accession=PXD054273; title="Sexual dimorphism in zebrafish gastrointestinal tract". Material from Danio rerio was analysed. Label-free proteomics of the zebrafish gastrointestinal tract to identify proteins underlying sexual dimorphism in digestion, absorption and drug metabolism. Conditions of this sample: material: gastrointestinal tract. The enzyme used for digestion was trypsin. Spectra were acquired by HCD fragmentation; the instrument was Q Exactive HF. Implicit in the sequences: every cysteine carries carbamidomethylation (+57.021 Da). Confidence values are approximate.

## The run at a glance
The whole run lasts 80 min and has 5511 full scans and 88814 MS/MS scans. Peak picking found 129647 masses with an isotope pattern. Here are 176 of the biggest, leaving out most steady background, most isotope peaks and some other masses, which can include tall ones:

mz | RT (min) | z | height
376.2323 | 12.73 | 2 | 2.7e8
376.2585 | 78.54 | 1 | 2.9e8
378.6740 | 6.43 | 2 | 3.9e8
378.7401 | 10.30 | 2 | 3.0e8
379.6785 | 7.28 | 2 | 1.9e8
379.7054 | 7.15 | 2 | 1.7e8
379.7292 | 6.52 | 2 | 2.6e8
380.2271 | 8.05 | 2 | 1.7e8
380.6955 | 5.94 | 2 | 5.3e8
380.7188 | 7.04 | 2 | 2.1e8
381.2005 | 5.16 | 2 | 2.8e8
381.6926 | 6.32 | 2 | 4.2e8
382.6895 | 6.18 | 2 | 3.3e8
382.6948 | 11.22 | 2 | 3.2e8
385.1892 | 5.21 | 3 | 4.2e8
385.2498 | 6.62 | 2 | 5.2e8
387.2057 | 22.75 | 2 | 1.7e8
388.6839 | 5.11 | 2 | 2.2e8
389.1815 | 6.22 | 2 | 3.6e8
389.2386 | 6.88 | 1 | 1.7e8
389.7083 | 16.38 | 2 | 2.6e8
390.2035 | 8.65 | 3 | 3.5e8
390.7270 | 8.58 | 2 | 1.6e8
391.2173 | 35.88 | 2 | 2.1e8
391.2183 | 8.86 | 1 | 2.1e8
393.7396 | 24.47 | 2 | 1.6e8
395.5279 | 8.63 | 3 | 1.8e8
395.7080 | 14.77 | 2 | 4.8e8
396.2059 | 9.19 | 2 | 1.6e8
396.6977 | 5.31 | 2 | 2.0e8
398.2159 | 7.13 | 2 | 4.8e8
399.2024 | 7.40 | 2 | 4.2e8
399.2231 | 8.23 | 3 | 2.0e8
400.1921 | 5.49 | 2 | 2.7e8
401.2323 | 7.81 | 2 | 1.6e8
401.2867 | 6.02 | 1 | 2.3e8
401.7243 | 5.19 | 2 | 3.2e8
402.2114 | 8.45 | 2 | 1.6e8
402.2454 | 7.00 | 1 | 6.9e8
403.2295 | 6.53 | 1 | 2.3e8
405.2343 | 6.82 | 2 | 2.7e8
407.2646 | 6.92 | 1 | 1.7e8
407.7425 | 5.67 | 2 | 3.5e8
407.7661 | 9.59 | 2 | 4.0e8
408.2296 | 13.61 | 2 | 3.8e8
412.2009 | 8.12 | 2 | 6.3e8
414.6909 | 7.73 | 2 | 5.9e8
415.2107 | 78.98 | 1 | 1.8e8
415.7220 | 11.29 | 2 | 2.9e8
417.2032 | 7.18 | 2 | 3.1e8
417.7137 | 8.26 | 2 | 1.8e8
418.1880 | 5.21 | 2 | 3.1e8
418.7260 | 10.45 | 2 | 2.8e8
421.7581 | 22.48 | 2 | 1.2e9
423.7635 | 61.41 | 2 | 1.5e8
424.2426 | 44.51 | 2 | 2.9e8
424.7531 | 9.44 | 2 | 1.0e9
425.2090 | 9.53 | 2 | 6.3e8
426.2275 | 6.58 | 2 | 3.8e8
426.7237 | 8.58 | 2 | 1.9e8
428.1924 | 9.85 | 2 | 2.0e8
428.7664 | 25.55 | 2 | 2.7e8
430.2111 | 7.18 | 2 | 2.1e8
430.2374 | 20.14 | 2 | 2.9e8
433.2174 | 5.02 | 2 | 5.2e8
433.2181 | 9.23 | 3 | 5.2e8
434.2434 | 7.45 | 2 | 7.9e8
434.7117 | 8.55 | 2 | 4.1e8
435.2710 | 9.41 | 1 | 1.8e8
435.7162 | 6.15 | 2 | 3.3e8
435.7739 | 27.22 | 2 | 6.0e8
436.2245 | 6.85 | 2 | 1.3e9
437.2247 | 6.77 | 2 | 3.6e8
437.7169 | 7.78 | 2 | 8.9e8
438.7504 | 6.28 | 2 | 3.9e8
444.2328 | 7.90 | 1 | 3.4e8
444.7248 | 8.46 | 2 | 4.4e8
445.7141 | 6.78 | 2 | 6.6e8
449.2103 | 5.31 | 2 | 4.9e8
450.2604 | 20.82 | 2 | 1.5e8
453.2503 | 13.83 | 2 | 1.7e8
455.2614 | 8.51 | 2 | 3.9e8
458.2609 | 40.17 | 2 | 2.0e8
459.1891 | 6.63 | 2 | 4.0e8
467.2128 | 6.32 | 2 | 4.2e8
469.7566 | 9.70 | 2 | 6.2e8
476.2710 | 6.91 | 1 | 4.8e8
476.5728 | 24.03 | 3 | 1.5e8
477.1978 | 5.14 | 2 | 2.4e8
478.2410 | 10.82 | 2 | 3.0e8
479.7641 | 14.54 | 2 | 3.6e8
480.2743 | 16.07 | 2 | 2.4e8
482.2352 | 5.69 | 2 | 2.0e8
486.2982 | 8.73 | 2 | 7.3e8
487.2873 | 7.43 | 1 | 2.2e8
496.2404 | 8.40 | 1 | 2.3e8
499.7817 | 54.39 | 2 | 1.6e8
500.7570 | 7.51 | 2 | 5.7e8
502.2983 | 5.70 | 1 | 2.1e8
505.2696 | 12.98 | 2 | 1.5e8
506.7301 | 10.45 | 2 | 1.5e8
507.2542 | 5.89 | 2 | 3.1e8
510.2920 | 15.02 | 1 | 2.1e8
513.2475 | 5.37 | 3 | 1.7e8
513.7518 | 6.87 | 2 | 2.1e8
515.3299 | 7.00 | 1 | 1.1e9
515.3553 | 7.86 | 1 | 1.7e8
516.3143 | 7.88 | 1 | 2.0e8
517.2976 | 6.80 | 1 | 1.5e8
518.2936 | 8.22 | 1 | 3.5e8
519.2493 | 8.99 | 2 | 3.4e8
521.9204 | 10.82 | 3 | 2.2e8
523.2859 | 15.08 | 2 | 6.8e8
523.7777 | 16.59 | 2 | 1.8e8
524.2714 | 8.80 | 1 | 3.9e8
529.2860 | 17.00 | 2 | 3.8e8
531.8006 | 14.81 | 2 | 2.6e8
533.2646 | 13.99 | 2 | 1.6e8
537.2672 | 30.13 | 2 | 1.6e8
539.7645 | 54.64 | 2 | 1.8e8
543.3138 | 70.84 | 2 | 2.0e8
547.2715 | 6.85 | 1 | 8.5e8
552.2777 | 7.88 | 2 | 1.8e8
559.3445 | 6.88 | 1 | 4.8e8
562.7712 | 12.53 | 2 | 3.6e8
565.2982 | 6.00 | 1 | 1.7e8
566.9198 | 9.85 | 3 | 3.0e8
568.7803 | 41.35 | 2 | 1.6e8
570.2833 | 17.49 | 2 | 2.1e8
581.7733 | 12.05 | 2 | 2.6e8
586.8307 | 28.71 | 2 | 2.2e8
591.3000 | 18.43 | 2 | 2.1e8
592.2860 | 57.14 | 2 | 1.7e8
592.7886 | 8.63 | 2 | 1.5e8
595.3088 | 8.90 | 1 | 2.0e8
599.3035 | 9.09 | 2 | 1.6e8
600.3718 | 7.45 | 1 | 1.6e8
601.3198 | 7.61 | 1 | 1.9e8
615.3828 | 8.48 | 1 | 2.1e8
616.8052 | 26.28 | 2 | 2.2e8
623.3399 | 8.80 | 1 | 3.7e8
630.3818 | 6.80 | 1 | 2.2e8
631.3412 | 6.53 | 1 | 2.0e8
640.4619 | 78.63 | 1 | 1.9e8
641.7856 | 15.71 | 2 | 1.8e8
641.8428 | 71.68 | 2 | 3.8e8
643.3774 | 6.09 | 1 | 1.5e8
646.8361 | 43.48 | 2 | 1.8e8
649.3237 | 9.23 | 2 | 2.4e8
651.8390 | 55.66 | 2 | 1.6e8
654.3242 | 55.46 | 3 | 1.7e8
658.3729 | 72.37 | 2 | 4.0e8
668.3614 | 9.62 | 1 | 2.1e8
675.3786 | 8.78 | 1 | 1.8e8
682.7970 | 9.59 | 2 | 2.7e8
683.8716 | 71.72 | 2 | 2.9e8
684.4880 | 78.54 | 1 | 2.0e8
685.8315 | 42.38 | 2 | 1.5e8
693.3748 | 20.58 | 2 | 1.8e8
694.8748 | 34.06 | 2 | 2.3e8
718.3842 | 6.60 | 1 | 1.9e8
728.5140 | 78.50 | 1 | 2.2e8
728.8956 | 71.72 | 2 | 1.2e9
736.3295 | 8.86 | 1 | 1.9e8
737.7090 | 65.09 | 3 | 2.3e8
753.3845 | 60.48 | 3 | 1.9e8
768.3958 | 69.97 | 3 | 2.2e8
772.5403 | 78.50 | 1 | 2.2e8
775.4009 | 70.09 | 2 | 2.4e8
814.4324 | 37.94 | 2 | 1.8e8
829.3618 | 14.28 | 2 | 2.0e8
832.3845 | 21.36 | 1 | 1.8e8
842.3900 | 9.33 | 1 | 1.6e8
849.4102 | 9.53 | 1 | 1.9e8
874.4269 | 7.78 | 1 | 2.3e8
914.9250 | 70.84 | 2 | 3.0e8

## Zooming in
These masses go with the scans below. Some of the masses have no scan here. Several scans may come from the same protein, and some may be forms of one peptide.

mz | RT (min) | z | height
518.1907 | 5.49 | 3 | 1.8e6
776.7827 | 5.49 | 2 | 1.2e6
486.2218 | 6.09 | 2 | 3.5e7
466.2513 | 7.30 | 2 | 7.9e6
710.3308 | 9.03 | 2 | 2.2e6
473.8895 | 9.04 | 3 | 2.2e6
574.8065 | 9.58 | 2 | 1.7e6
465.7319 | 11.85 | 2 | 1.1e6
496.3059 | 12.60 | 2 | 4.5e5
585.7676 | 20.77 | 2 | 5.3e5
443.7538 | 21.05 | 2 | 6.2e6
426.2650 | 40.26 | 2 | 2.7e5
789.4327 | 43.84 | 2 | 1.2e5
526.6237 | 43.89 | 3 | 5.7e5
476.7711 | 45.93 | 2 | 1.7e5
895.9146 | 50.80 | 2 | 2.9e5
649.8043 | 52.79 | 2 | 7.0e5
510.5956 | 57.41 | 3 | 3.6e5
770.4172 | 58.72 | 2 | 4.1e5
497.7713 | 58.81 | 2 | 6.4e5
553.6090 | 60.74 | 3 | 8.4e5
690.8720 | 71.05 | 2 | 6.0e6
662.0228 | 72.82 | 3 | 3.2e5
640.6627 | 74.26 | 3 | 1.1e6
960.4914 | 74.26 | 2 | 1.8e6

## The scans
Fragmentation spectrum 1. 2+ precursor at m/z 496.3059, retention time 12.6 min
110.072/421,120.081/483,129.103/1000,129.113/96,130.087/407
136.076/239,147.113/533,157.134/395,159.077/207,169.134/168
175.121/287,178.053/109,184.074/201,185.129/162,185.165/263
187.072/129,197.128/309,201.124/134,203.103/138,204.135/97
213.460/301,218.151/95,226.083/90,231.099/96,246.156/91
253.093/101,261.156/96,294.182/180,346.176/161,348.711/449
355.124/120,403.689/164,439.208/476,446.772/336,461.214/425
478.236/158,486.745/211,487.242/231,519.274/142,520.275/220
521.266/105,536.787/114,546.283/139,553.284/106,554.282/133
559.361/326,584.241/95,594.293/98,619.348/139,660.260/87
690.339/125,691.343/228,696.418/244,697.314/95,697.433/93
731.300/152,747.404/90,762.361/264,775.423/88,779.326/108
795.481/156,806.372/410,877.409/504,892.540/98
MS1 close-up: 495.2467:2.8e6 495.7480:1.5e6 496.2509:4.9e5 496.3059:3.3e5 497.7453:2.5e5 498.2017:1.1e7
Fragment matches:
| m/z | ion |
|---|---|
| 110.07 | Imm-H |
| 129.11 | Imm-R |
| 169.13 | a2 |
| 175.12 | y1 |
| 197.13 | b2 |
| 348.71 | y6(2+) |
| 446.77 | y8(2+) |
| 559.36 | y5 |
| 696.42 | y6 |
| 795.48 | y7 |
| 892.54 | y8 |
Interpretation: VPVHAVITR
Assignment confidence: 98%
Next best: none
Protein: Serotransferrin (tfa, B8JL43)

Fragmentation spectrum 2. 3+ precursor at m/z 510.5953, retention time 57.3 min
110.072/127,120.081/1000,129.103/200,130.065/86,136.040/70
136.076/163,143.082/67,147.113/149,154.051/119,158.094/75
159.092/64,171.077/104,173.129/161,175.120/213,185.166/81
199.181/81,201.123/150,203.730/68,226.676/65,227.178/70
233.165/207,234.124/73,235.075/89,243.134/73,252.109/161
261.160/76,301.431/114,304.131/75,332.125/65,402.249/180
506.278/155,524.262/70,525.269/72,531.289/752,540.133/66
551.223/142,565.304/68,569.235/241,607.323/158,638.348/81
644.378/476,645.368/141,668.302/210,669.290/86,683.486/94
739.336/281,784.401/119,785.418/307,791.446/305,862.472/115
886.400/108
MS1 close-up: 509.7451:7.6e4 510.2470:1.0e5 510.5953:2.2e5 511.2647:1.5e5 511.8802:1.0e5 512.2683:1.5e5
Fragment matches:
| m/z | ion |
|---|---|
| 110.07 | Imm-H |
| 120.08 | Imm-F |
| 158.09 | y1-NH3 |
| 175.12 | y1 |
| 233.17 | int(FI-CO) |
| 243.13 | int(IE) |
| 252.11 | b2 |
| 261.16 | int(FI) |
| 402.25 | y3 |
| 531.29 | y4 |
| 551.22 | b5-H2O |
| 569.24 | b5 |
| 644.38 | y5 |
| 668.30 | b6 |
| 739.34 | b7 |
| 791.45 | y6 |
| 862.47 | y7 |
| 886.40 | b8 |
Interpretation: NHTSEVAFIENLR
Assignment confidence: 99%
Next best: none
Protein: Unconventional myosin-Ic (myo1cb, A0A286Y9H2)

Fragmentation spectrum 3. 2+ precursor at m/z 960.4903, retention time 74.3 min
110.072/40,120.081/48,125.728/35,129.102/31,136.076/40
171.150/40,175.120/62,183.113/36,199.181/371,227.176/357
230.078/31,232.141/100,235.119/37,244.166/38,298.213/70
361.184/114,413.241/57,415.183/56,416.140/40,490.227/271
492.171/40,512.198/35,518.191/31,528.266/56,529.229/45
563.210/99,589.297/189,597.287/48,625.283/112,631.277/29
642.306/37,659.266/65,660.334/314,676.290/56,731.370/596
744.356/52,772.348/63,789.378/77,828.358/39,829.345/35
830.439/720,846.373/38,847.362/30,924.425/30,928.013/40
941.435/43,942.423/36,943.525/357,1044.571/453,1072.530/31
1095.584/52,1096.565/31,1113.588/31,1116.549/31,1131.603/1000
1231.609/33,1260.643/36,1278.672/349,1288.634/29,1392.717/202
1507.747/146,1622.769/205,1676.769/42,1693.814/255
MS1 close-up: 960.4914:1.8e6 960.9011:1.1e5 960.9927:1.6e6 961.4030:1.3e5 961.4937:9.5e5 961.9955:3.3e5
Fragment matches:
| m/z | ion |
|---|---|
| 120.08 | Imm-F |
| 175.12 | y1 |
| 199.18 | a2 |
| 227.18 | b2 |
| 230.08 | int(DN) |
| 232.14 | y2 |
| 298.21 | b3 |
| 361.18 | y3 |
| 413.24 | b4 |
| 415.18 | int(LADD) |
| 416.14 | int(ADDN) |
| 490.23 | y4 |
| 492.17 | int(DDNF) |
| 528.27 | b5 |
| 589.30 | y5 |
| 625.28 | b6-NH3 |
| 642.31 | b6 |
| 660.33 | y6 |
| 731.37 | y7 |
| 772.35 | b7-NH3 |
| 789.38 | b7 |
| 830.44 | y8 |
| 943.53 | y9 |
| 1044.57 | y10 |
| 1072.53 | b10-H2O |
| 1113.59 | y11-H2O |
| 1131.60 | y11 |
| 1260.64 | b12 |
| 1278.67 | y12 |
| 1392.72 | y13 |
| 1507.75 | y14 |
| 1622.77 | y15 |
| 1676.77 | y16-NH3 |
| 1693.81 | y16 |
Interpretation: ILADDNFSTIVAAVEEGR
Assignment confidence: 99%
Next best: none
Protein: Calcium-transporting ATPase (si:dkey-28b4.8, F1Q7N8)

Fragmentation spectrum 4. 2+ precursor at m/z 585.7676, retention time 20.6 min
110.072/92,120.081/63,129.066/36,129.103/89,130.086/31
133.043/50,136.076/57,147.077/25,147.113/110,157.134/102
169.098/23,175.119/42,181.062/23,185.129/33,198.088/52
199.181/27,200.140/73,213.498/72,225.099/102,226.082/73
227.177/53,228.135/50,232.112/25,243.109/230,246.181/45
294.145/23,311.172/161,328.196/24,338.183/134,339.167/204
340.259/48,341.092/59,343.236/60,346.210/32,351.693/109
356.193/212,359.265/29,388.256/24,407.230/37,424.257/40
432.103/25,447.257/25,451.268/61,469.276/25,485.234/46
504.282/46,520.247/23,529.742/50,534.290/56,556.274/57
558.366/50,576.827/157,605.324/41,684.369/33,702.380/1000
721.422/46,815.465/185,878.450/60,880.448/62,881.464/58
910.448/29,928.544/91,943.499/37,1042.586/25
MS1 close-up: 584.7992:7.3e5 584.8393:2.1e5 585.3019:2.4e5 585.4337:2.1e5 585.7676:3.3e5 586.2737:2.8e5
Fragment matches:
| m/z | ion |
|---|---|
| 129.10 | y1-H2O |
| 130.09 | y1-NH3 |
| 133.04 | Imm-C(cam) |
| 136.08 | Imm-Y |
| 147.11 | y1 |
| 246.18 | y2 |
| 388.26 | y4 |
| 432.10 | b3-H2O |
| 558.37 | y6 |
| 721.42 | y7 |
| 881.46 | y8 |
Interpretation: ECCYAVAAVK
Assignment confidence: 90%
Next best: none
Protein: Serotransferrin (tfa, B8JL43)

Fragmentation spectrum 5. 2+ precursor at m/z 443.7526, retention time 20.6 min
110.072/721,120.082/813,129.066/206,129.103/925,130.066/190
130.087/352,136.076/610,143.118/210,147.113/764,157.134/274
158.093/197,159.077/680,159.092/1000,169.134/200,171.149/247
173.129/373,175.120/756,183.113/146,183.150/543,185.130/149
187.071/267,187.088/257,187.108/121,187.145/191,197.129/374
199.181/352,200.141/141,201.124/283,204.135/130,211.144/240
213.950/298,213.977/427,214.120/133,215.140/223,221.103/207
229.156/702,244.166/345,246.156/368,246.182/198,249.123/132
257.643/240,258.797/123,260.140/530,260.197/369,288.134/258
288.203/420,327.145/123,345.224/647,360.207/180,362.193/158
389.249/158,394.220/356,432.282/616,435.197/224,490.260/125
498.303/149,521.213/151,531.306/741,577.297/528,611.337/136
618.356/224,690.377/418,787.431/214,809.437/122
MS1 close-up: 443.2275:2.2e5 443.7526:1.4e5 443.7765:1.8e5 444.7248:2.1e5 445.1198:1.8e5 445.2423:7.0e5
Fragment matches:
| m/z | ion |
|---|---|
| 158.09 | y1-NH3 |
| 169.13 | a2 |
| 175.12 | y1 |
| 197.13 | b2 |
| 288.20 | y2 |
| 394.22 | y7(2+) |
| 490.26 | y4 |
| 577.30 | y5 |
| 690.38 | y6 |
| 787.43 | y7 |
Interpretation: VPLSSDLR
Assignment confidence: 95%
Next best: none
Protein: Calcium-transporting ATPase (si:dkey-28b4.8, F1Q7N8)

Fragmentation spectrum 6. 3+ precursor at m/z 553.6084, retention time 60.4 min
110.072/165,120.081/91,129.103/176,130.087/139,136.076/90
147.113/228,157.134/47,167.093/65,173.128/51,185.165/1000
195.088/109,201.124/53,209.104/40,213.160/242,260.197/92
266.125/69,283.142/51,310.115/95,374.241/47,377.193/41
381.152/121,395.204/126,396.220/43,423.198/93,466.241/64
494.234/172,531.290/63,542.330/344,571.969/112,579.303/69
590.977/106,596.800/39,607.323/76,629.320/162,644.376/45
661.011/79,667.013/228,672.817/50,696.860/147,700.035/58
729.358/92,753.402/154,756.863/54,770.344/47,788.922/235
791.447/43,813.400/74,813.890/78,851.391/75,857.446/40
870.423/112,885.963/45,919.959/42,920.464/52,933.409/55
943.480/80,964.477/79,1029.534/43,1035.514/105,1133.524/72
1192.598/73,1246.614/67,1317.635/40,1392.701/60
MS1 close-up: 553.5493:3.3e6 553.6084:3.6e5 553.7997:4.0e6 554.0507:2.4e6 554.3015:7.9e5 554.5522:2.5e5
Against scan 2, the neutral mass is about 129.04 Da heavier. The peaks in common include that scan's y4, y5 and y6. Shifted by that mass: that scan's b2 to 381.15 (b3 here).
Fragment matches:
| m/z | ion |
|---|---|
| 110.07 | Imm-H |
| 120.08 | Imm-F |
| 381.15 | b3 |
| 396.22 | y6(2+) |
| 531.29 | y4 |
| 644.38 | y5 |
| 791.45 | y6 |
Interpretation: ENHTSEVAFIENLR
Assignment confidence: 55%
Next best: something unlisted (confidence 45%)
Protein: Unconventional myosin-Ic (myo1cb, A0A286Y9H2), if the peptide is right

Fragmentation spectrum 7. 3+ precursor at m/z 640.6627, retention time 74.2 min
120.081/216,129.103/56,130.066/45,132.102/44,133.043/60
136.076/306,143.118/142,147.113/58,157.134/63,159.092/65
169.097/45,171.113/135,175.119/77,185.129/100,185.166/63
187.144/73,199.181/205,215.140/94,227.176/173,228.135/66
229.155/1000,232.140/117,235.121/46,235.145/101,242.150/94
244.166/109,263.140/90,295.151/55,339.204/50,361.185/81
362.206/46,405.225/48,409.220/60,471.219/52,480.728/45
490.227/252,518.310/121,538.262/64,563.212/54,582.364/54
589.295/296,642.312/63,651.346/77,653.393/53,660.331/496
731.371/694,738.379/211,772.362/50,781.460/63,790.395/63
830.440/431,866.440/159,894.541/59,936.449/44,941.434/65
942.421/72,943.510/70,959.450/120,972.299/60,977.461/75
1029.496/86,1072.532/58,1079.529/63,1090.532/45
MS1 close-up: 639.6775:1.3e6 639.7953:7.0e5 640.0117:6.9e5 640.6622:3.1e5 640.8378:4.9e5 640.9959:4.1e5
The same neutral mass as scan 3, at another charge and at about the same time. Recurring here: scan 3's y1, y2, y3, y4, y5, y6, y7 and y8.
Fragment matches:
| m/z | ion |
|---|---|
| 120.08 | Imm-F |
| 143.12 | int(VA-CO) |
| 157.13 | int(LA-CO) |
| 171.11 | int(VA) |
| 175.12 | y1 |
| 185.13 | int(LA) |
| 187.14 | int(TI-CO) |
| 199.18 | a2 |
| 215.14 | int(TI) |
| 227.18 | b2 |
| 232.14 | y2 |
| 242.15 | int(VAA) |
| 295.15 | y5(2+) |
| 361.19 | y3 |
| 490.23 | y4 |
| 589.30 | y5 |
| 642.31 | b6 |
| 660.33 | y6 |
| 731.37 | y7 |
| 830.44 | y8 |
| 959.45 | b9-H2O |
| 977.46 | b9 |
| 1072.53 | b10-H2O |
Interpretation: ILADDNFSTIVAAVEEGR
Assignment confidence: 99%
Next best: none
Protein: Calcium-transporting ATPase (si:dkey-28b4.8, F1Q7N8)

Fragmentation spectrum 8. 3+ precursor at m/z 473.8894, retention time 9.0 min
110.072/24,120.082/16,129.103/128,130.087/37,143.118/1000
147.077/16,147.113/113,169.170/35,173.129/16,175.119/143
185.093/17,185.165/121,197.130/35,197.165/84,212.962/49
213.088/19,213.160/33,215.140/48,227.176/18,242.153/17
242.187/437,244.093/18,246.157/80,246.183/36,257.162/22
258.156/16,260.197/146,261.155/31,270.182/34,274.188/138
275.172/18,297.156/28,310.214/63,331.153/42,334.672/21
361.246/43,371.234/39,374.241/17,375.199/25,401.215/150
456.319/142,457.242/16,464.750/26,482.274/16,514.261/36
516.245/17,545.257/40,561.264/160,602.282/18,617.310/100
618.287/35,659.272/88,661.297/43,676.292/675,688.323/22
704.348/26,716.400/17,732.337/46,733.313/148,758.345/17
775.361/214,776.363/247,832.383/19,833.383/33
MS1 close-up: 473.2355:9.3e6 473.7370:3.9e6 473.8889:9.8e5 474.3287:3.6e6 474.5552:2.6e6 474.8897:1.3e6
Fragment matches:
| m/z | ion |
|---|---|
| 175.12 | y1 |
| 331.15 | b5(2+) |
| 401.22 | y3 |
| 514.26 | b4 |
| 516.25 | y4 |
| 661.30 | b5 |
| 688.32 | y6 |
| 732.34 | b6 |
Interpretation: IRDEM[Oxidation]AATDPER
Assignment confidence: 90%
Next best: none
Protein: Calcium-transporting ATPase (si:dkey-28b4.8, F1Q7N8)

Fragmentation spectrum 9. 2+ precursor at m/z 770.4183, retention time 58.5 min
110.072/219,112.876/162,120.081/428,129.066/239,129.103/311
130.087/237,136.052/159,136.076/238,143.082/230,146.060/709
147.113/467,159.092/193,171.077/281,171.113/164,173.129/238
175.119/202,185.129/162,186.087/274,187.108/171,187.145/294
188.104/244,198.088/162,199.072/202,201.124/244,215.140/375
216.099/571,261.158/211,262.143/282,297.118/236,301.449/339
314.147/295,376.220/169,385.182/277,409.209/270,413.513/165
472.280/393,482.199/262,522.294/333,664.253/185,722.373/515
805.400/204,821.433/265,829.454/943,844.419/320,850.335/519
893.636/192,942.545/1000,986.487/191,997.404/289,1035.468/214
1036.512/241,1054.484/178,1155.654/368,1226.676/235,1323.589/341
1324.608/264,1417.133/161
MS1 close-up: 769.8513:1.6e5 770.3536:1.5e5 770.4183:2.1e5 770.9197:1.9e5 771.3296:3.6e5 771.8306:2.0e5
Fragment matches:
| m/z | ion |
|---|---|
| 129.10 | y1-H2O |
| 130.09 | y1-NH3 |
| 147.11 | y1 |
| 159.09 | Imm-W |
| 186.09 | b2 |
| 297.12 | b3-NH3 |
| 314.15 | b3 |
| 376.22 | y3 |
| 385.18 | b4 |
| 472.28 | y4-NH3 |
| 482.20 | b5-NH3 |
| 829.45 | y7 |
| 942.55 | y8 |
| 1155.65 | y10 |
| 1226.68 | y11 |
Interpretation: ANQANVIGPWIQTK
Assignment confidence: 99%
Next best: none
Protein: a variant or close relative of Alpha-actinin-4 isoform X2 (actn4, A0A8M9QL95)

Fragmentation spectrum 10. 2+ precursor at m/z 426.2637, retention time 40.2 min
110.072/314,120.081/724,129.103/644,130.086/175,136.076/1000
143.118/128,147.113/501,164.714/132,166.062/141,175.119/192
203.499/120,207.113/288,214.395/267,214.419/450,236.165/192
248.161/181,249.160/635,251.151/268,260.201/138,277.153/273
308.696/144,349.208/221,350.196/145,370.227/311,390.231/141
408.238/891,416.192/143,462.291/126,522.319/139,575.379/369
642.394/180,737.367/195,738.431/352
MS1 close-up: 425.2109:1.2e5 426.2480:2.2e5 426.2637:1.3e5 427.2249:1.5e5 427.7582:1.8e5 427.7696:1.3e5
Fragment matches:
| m/z | ion |
|---|---|
| 129.10 | y1-H2O |
| 130.09 | y1-NH3 |
| 136.08 | Imm-Y |
| 147.11 | y1 |
| 248.16 | y2 |
| 249.16 | a2 |
| 277.15 | b2 |
| 349.21 | y3 |
| 390.23 | b3 |
| 462.29 | y4 |
| 575.38 | y5 |
| 738.43 | y6 |
Interpretation: LYLLTTK
Assignment confidence: 99%
Next best: none
Protein: Probable thiopurine S-methyltransferase (tpmt, Q504A5)

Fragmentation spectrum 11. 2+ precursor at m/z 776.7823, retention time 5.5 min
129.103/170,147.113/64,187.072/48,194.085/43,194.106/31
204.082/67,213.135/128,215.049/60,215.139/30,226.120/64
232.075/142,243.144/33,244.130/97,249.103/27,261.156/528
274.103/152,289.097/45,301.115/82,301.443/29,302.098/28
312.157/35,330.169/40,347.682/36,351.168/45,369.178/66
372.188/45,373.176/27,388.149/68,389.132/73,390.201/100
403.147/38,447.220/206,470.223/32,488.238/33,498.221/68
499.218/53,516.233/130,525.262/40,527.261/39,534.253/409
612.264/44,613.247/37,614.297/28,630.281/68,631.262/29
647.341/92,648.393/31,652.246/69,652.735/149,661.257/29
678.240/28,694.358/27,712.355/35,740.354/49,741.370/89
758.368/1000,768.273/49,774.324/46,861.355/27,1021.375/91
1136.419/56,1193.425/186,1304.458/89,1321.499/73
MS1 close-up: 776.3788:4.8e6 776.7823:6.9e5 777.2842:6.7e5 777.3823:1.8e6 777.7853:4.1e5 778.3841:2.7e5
Fragment matches:
| m/z | ion |
|---|---|
| 129.10 | y1-H2O |
| 147.11 | y1 |
| 204.08 | a2 |
| 232.08 | b2 |
| 301.12 | int(QGD) |
| 372.19 | y3-H2O |
| 373.18 | y3-NH3 |
| 390.20 | y3 |
| 527.26 | y4 |
| 614.30 | y5 |
| 652.25 | y11-H2O(2+) |
| 652.74 | y11-NH3(2+) |
| 661.26 | y11(2+) |
| 768.27 | p-NH3(2+) |
| 774.32 | y6 |
| 861.36 | y7 |
| 1021.38 | y8 |
| 1136.42 | y9 |
| 1193.43 | y10 |
| 1304.46 | y11-NH3 |
| 1321.50 | y11 |
Interpretation: ACQGDCSCSHNEK
Assignment confidence: 90%
Next best: ACQGDCSCSHENK (confidence 10%)
Two adjacent residues could be the other way round.
Protein: Serotransferrin (tfa, B8JL43)

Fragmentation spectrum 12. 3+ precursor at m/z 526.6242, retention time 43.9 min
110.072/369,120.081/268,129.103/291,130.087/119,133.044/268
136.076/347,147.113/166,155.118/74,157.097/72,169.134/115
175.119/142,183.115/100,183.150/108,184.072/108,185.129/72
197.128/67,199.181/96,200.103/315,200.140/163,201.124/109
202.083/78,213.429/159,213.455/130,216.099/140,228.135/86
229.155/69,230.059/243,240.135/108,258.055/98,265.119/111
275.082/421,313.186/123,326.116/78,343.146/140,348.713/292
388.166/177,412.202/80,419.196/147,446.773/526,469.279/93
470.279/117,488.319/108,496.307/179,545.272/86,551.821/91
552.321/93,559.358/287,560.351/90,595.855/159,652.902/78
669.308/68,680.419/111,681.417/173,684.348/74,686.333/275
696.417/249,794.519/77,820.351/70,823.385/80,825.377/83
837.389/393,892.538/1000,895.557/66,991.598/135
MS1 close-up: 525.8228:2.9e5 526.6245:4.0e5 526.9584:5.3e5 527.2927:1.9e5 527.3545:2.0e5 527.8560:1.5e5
Relative to scan 1, this peptide measures about 586.25 Da heavier. The peaks in common include scan 1's y1, y5, y6, y6(2+), y8 and y8(2+).
Fragment matches:
| m/z | ion |
|---|---|
| 110.07 | Imm-H |
| 133.04 | a1 |
| 169.13 | int(VP-CO) |
| 175.12 | y1 |
| 185.13 | int(LA) |
| 197.13 | int(VP) |
| 200.10 | int(AQ) |
| 200.14 | int(NL-CO) |
| 228.14 | int(NL) |
| 258.06 | b2-NH3 |
| 275.08 | b2 |
| 313.19 | int(LAQ) |
| 348.71 | y6(2+) |
| 388.17 | b3 |
| 446.77 | y8(2+) |
| 488.32 | y4 |
| 496.31 | y9(2+) |
| 551.82 | y10-NH3(2+) |
| 552.32 | y10-NH3(2+) 13C |
| 559.36 | y5 |
| 595.86 | y11(2+) |
| 669.31 | b6-NH3 |
| 686.33 | b6 |
| 696.42 | y6 |
| 892.54 | y8 |
Interpretation: CNLAQVPVHAVITR
Assignment confidence: 99%
Next best: none
Protein: Serotransferrin (tfa, B8JL43)

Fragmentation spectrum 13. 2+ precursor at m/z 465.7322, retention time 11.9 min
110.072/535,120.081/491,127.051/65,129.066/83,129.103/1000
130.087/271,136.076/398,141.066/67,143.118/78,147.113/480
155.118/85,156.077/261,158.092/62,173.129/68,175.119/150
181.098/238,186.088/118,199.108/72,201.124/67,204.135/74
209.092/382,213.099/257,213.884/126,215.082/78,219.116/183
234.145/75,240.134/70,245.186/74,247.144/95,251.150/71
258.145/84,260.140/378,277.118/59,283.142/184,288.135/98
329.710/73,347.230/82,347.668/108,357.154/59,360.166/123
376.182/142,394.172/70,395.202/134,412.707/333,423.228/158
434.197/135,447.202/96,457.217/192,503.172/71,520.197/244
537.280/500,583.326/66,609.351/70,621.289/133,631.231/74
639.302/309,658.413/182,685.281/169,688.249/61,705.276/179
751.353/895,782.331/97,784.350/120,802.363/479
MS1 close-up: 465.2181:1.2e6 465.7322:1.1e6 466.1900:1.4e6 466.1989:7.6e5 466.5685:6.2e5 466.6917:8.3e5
Fragment matches:
| m/z | ion |
|---|---|
| 120.08 | Imm-F |
| 129.10 | y1-H2O |
| 130.09 | y1-NH3 |
| 136.08 | Imm-Y |
| 147.11 | y1 |
| 258.15 | y2-H2O |
| 376.18 | b3-NH3 |
| 423.23 | y3 |
| 457.22 | p-NH3(2+) |
| 621.29 | y5-H2O |
| 639.30 | y5 |
| 784.35 | b6 |
| 802.36 | y6 |
Interpretation: KYTDFEK
Assignment confidence: 90%
Next best: none
Protein: Serotransferrin (tfa, B8JL43)

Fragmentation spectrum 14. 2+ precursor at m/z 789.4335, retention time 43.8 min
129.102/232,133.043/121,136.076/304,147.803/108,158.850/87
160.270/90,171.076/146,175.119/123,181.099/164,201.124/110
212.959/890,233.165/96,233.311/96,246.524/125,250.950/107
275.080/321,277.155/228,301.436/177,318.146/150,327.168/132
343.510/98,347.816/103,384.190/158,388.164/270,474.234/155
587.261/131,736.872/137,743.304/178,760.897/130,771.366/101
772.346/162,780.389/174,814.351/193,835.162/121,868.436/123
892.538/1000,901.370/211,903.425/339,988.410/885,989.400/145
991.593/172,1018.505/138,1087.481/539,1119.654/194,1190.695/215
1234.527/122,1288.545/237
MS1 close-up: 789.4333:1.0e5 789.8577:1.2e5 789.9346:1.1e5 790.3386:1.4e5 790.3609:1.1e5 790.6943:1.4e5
The same neutral mass as scan 12, in a different charge state and at about the same time. Recurring here: scan 12's b2, b3, y1 and y8.
Fragment matches:
| m/z | ion |
|---|---|
| 133.04 | a1 |
| 175.12 | y1 |
| 275.08 | b2 |
| 388.16 | b3 |
| 587.26 | b5 |
| 892.54 | y8 |
| 991.59 | y9 |
| 1119.65 | y10 |
| 1190.70 | y11 |
Interpretation: CNLAQVPVHAVITR
Assignment confidence: 90%
Next best: none
Protein: Serotransferrin (tfa, B8JL43)

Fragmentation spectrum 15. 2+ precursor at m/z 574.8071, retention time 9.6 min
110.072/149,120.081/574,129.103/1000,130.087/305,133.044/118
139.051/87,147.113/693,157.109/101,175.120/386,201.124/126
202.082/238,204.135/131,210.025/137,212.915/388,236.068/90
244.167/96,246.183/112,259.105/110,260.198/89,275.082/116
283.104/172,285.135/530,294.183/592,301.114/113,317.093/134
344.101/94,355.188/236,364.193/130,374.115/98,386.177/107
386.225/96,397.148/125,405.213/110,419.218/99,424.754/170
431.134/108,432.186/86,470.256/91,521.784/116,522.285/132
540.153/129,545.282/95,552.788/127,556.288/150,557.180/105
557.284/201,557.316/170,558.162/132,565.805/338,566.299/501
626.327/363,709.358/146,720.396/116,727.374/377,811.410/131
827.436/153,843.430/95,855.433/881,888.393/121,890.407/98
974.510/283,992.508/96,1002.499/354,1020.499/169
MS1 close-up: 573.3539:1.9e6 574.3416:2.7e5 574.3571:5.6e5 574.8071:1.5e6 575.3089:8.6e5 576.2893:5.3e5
Fragment matches:
| m/z | ion |
|---|---|
| 120.08 | Imm-F |
| 129.10 | y1-H2O |
| 130.09 | y1-NH3 |
| 147.11 | y1 |
| 294.18 | y2 |
| 355.19 | b7-H2O(2+) |
| 364.19 | b7(2+) |
| 405.21 | y3-NH3 |
| 419.22 | b8-H2O(2+) |
| 565.81 | p-H2O(2+) |
| 566.30 | p-NH3(2+) |
| 626.33 | b6 |
| 709.36 | b7-H2O |
| 727.37 | b7 |
| 827.44 | a8 |
| 855.43 | b8 |
| 974.51 | a9 |
| 992.51 | y9 |
| 1002.50 | b9 |
Interpretation: RPETAATQFK
Assignment confidence: 99%
Next best: none
Protein: Unconventional myosin-Ic (myo1cb, A0A286Y9H2)

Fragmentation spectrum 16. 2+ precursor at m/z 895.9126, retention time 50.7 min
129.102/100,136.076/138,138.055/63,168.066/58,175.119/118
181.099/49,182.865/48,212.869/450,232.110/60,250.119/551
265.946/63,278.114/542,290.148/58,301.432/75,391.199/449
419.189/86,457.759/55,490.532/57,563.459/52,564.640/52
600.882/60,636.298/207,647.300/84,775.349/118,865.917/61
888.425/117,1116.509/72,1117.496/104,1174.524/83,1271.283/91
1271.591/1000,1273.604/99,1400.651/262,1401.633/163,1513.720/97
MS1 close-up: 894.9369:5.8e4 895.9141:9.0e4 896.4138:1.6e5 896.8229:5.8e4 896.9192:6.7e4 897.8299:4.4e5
Fragment matches:
| m/z | ion |
|---|---|
| 136.08 | Imm-Y |
| 175.12 | y1 |
| 250.12 | a2 |
| 278.11 | b2 |
| 290.15 | y2 |
| 391.20 | b3 |
| 419.19 | y3 |
| 636.30 | y11(2+) |
| 647.30 | y5 |
| 775.35 | y6 |
| 1174.52 | y10 |
| 1271.59 | y11 |
| 1513.72 | y13 |
Interpretation: NYIEPGNDLQLDEDR
Assignment confidence: 99%
Next best: none
Protein: Calcium-transporting ATPase (si:dkey-28b4.8, F1Q7N8)

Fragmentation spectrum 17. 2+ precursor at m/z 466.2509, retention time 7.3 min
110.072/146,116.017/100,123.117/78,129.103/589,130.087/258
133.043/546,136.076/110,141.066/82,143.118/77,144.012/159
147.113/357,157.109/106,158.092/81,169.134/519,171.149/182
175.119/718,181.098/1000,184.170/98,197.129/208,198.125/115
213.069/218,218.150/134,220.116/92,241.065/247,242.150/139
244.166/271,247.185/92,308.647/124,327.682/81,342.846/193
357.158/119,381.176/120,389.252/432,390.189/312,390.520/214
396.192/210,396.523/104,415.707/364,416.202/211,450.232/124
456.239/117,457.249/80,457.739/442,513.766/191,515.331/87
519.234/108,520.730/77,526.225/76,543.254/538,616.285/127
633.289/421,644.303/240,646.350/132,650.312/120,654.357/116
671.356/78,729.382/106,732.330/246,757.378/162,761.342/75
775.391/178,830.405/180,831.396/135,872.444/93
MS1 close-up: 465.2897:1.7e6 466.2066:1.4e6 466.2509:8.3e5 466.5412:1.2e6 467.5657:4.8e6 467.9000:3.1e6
Fragment matches:
| m/z | ion |
|---|---|
| 157.11 | y1-H2O |
| 158.09 | y1-NH3 |
| 175.12 | y1 |
| 389.25 | y3 |
| 457.25 | p-H2O(2+) |
| 457.74 | p-NH3(2+) |
| 526.23 | b5-NH3 |
| 543.25 | b5 |
| 644.30 | b6 |
| 646.35 | y6 |
| 757.38 | b7 |
| 775.39 | y7 |
Interpretation: REAADTIR
Assignment confidence: 98%
Next best: none
Protein: Unconventional myosin-Ic (myo1cb, A0A286Y9H2)

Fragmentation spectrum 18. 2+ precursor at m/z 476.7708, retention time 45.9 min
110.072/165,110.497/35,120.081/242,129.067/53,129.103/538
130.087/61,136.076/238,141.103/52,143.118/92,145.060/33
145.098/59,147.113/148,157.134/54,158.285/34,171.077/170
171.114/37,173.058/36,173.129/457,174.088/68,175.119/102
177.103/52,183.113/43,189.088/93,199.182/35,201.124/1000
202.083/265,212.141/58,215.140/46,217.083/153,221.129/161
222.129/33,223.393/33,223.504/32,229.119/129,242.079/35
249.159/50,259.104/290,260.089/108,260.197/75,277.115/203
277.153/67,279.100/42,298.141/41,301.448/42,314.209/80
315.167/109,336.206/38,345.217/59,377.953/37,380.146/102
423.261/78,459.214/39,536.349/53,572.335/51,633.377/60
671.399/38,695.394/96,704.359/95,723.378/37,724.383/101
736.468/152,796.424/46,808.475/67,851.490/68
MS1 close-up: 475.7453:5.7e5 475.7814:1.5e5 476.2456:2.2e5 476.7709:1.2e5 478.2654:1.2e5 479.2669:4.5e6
Fragment matches:
| m/z | ion |
|---|---|
| 129.10 | y1-H2O |
| 130.09 | y1-NH3 |
| 136.08 | Imm-Y |
| 147.11 | y1 |
| 189.09 | a2 |
| 217.08 | b2 |
| 260.20 | y2 |
| 423.26 | y3 |
| 536.35 | y4 |
| 736.47 | y6 |
| 851.49 | y7 |
Interpretation: TDSLLYLK
Assignment confidence: 99%
Next best: none
Protein: Serotransferrin (tfa, B8JL43)

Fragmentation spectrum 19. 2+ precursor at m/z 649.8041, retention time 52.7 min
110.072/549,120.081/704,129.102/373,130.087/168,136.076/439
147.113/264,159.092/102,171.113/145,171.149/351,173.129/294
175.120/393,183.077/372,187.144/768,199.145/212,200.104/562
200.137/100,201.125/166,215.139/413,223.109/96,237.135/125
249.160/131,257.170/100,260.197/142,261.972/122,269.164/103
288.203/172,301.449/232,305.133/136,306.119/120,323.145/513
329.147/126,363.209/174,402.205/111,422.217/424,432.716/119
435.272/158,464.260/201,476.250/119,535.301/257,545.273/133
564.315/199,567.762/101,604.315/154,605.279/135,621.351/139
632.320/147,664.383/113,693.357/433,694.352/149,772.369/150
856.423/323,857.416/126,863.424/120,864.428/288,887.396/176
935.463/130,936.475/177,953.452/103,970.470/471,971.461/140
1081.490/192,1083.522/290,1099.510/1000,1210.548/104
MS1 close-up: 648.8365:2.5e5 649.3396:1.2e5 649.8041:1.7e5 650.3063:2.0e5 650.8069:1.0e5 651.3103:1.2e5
Fragment matches:
| m/z | ion |
|---|---|
| 120.08 | Imm-F |
| 136.08 | Imm-Y |
| 175.12 | y1 |
| 183.08 | b2-NH3 |
| 200.10 | b2 |
| 288.20 | y2 |
| 329.15 | b3 |
| 435.27 | y3 |
| 564.32 | y4 |
| 605.28 | y9-H2O(2+) |
| 693.36 | y5 |
| 856.42 | y6 |
| 970.47 | y7 |
| 1081.49 | y8-H2O |
| 1099.51 | y8 |
| 1210.55 | y9-NH3 |
Interpretation: AQENYEEFLR
Assignment confidence: 99%
Next best: none
Protein: Fatty acid-binding protein 10-A, liver basic (fabp10a, Q9I8L5)

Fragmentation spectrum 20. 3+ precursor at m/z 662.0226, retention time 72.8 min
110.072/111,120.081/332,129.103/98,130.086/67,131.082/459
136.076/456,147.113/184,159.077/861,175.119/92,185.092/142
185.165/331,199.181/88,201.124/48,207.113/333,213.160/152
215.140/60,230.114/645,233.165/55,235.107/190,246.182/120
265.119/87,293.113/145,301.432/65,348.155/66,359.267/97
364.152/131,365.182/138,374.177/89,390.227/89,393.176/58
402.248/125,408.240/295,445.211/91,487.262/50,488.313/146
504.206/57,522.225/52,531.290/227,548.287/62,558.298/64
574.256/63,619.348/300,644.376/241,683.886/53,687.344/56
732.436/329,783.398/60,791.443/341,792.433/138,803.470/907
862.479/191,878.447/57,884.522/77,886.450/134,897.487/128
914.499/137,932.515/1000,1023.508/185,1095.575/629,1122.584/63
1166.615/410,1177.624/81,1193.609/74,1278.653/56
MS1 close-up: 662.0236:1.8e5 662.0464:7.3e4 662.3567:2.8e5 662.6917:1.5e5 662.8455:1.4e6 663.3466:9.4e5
Against scan 2, the neutral mass is about 454.28 Da heavier. Shared peaks include scan 2's y1, y3, y4, y5, y6 and y7. Shifted by that mass: that scan's b5 to 1023.51 (b9 here), b6 to 1122.58 (b10 here), b7 to 1193.61 (b11 here).
Fragment matches:
| m/z | ion |
|---|---|
| 110.07 | Imm-H |
| 120.08 | Imm-F |
| 175.12 | y1 |
| 185.17 | a2 |
| 213.16 | b2 |
| 402.25 | y3 |
| 531.29 | y4 |
| 644.38 | y5 |
| 783.40 | b14-NH3(2+) |
| 791.44 | y6 |
| 862.48 | y7 |
| 886.45 | y15(2+) |
| 1023.51 | b9 |
| 1122.58 | b10 |
| 1177.62 | y10 |
| 1193.61 | b11 |
| 1278.65 | y11 |
Interpretation: VLLENHTSEVAFIENLR
Assignment confidence: 99%
Next best: none
Protein: Unconventional myosin-Ic (myo1cb, A0A286Y9H2)

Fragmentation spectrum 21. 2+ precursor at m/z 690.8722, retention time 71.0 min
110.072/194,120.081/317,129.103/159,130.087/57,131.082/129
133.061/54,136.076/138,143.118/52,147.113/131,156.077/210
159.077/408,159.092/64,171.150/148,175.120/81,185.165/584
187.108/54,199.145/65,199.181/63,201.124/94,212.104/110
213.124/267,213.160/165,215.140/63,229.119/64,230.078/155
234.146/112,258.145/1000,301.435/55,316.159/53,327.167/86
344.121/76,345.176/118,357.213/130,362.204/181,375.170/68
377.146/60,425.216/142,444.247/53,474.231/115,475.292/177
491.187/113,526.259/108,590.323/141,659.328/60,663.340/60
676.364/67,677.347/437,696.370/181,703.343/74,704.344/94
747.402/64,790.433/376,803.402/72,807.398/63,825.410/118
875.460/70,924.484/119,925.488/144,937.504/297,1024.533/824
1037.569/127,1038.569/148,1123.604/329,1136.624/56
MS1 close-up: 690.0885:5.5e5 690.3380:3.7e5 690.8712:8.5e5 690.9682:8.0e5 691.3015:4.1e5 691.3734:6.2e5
Fragment matches:
| m/z | ion |
|---|---|
| 120.08 | Imm-F |
| 129.10 | y1-H2O |
| 130.09 | y1-NH3 |
| 131.08 | a2 |
| 147.11 | y1 |
| 159.08 | b2 |
| 171.15 | int(VV-CO) |
| 187.11 | int(VS) |
| 199.15 | int(VV) |
| 201.12 | int(LS) |
| 229.12 | int(DI) |
| 234.15 | y2 |
| 258.15 | b3 |
| 345.18 | y3-NH3 |
| 357.21 | b4 |
| 362.20 | y3 |
| 444.25 | b5 |
| 475.29 | y4 |
| 677.35 | y6 |
| 790.43 | y7 |
| 937.50 | y8 |
| 1024.53 | y9 |
| 1123.60 | y10 |
Interpretation: SAVVSFLSDIQSK
Assignment confidence: 99%
Next best: none
Protein: Serotransferrin (tfa, B8JL43)

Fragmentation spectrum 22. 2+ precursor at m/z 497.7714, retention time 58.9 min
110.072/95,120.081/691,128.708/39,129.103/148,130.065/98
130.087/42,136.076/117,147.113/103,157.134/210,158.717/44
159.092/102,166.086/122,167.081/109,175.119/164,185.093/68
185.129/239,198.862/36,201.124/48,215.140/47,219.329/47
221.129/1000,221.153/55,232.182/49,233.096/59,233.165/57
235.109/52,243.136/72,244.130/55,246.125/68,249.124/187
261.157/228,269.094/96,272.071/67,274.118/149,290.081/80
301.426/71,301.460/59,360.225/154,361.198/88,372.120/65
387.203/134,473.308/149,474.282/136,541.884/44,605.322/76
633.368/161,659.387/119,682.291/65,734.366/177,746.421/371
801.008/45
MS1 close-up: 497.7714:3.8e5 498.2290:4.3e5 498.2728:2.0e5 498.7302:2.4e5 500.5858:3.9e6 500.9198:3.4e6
Fragment matches:
| m/z | ion |
|---|---|
| 120.08 | Imm-F |
| 129.10 | y1-H2O |
| 130.09 | y1-NH3 |
| 147.11 | y1 |
| 159.09 | Imm-W |
| 221.13 | a2 |
| 235.11 | int(FS) |
| 244.13 | y2-NH3 |
| 246.13 | int(SW-CO) |
| 249.12 | b2 |
| 261.16 | y2 |
| 274.12 | int(SW) |
| 360.23 | y3 |
| 387.20 | int(SWL) |
| 473.31 | y4 |
| 659.39 | y5 |
| 746.42 | y6 |
Interpretation: TFSWLVNK
Assignment confidence: 99%
Next best: none
Protein: Unconventional myosin-Ic (myo1cb, A0A286Y9H2)

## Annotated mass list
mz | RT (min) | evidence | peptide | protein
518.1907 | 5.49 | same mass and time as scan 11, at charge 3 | ACQGDCSCSHNEK | tfa
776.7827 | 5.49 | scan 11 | ACQGDCSCSHNEK | tfa
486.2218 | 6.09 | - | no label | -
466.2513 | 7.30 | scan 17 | REAADTIR | myo1cb
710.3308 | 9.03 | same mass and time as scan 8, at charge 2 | IRDEM[Oxidation]AATDPER | si:dkey-28b4.8
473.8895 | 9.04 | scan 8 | IRDEM[Oxidation]AATDPER | si:dkey-28b4.8
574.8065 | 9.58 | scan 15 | RPETAATQFK | myo1cb
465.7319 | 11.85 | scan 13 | KYTDFEK | tfa
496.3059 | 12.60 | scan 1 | VPVHAVITR | tfa
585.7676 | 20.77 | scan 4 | ECCYAVAAVK | tfa
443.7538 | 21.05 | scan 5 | VPLSSDLR | si:dkey-28b4.8
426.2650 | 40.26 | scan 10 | LYLLTTK | tpmt
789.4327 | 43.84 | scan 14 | CNLAQVPVHAVITR | tfa
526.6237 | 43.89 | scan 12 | CNLAQVPVHAVITR | tfa
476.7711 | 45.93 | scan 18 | TDSLLYLK | tfa
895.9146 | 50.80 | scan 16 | NYIEPGNDLQLDEDR | si:dkey-28b4.8
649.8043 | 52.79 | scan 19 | AQENYEEFLR | fabp10a
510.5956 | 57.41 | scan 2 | NHTSEVAFIENLR | myo1cb
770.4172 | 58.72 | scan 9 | ANQANVIGPWIQTK | a variant or close relative of actn4
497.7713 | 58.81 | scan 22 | TFSWLVNK | myo1cb
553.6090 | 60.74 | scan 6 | ENHTSEVAFIENLR (uncertain) | myo1cb, if the peptide is right
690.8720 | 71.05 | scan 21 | SAVVSFLSDIQSK | tfa
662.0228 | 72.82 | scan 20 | VLLENHTSEVAFIENLR | myo1cb
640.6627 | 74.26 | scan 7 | ILADDNFSTIVAAVEEGR | si:dkey-28b4.8
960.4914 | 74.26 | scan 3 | ILADDNFSTIVAAVEEGR | si:dkey-28b4.8

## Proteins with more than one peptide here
- Scans 1, 4, 11, 12, 13, 14, 18 and 21: 7 peptides of Serotransferrin (tfa, B8JL43). These scans cover residues 98-107, 183-195, 307-314, 570-590 and 595-607 of its 673 residues.
- Scans 2, 15, 17, 20 and 22: 5 peptides of Unconventional myosin-Ic (myo1cb, A0A286Y9H2). These scans cover residues 59-75, 396-403, 602-611 and 787-794 of its 1069 residues. Scan 6 may belong here too.
- Scans 3, 5, 7, 8 and 16: 4 peptides of Calcium-transporting ATPase (si:dkey-28b4.8, F1Q7N8). These scans cover residues 235-246, 536-543, 741-758 and 997-1011 of its 1056 residues.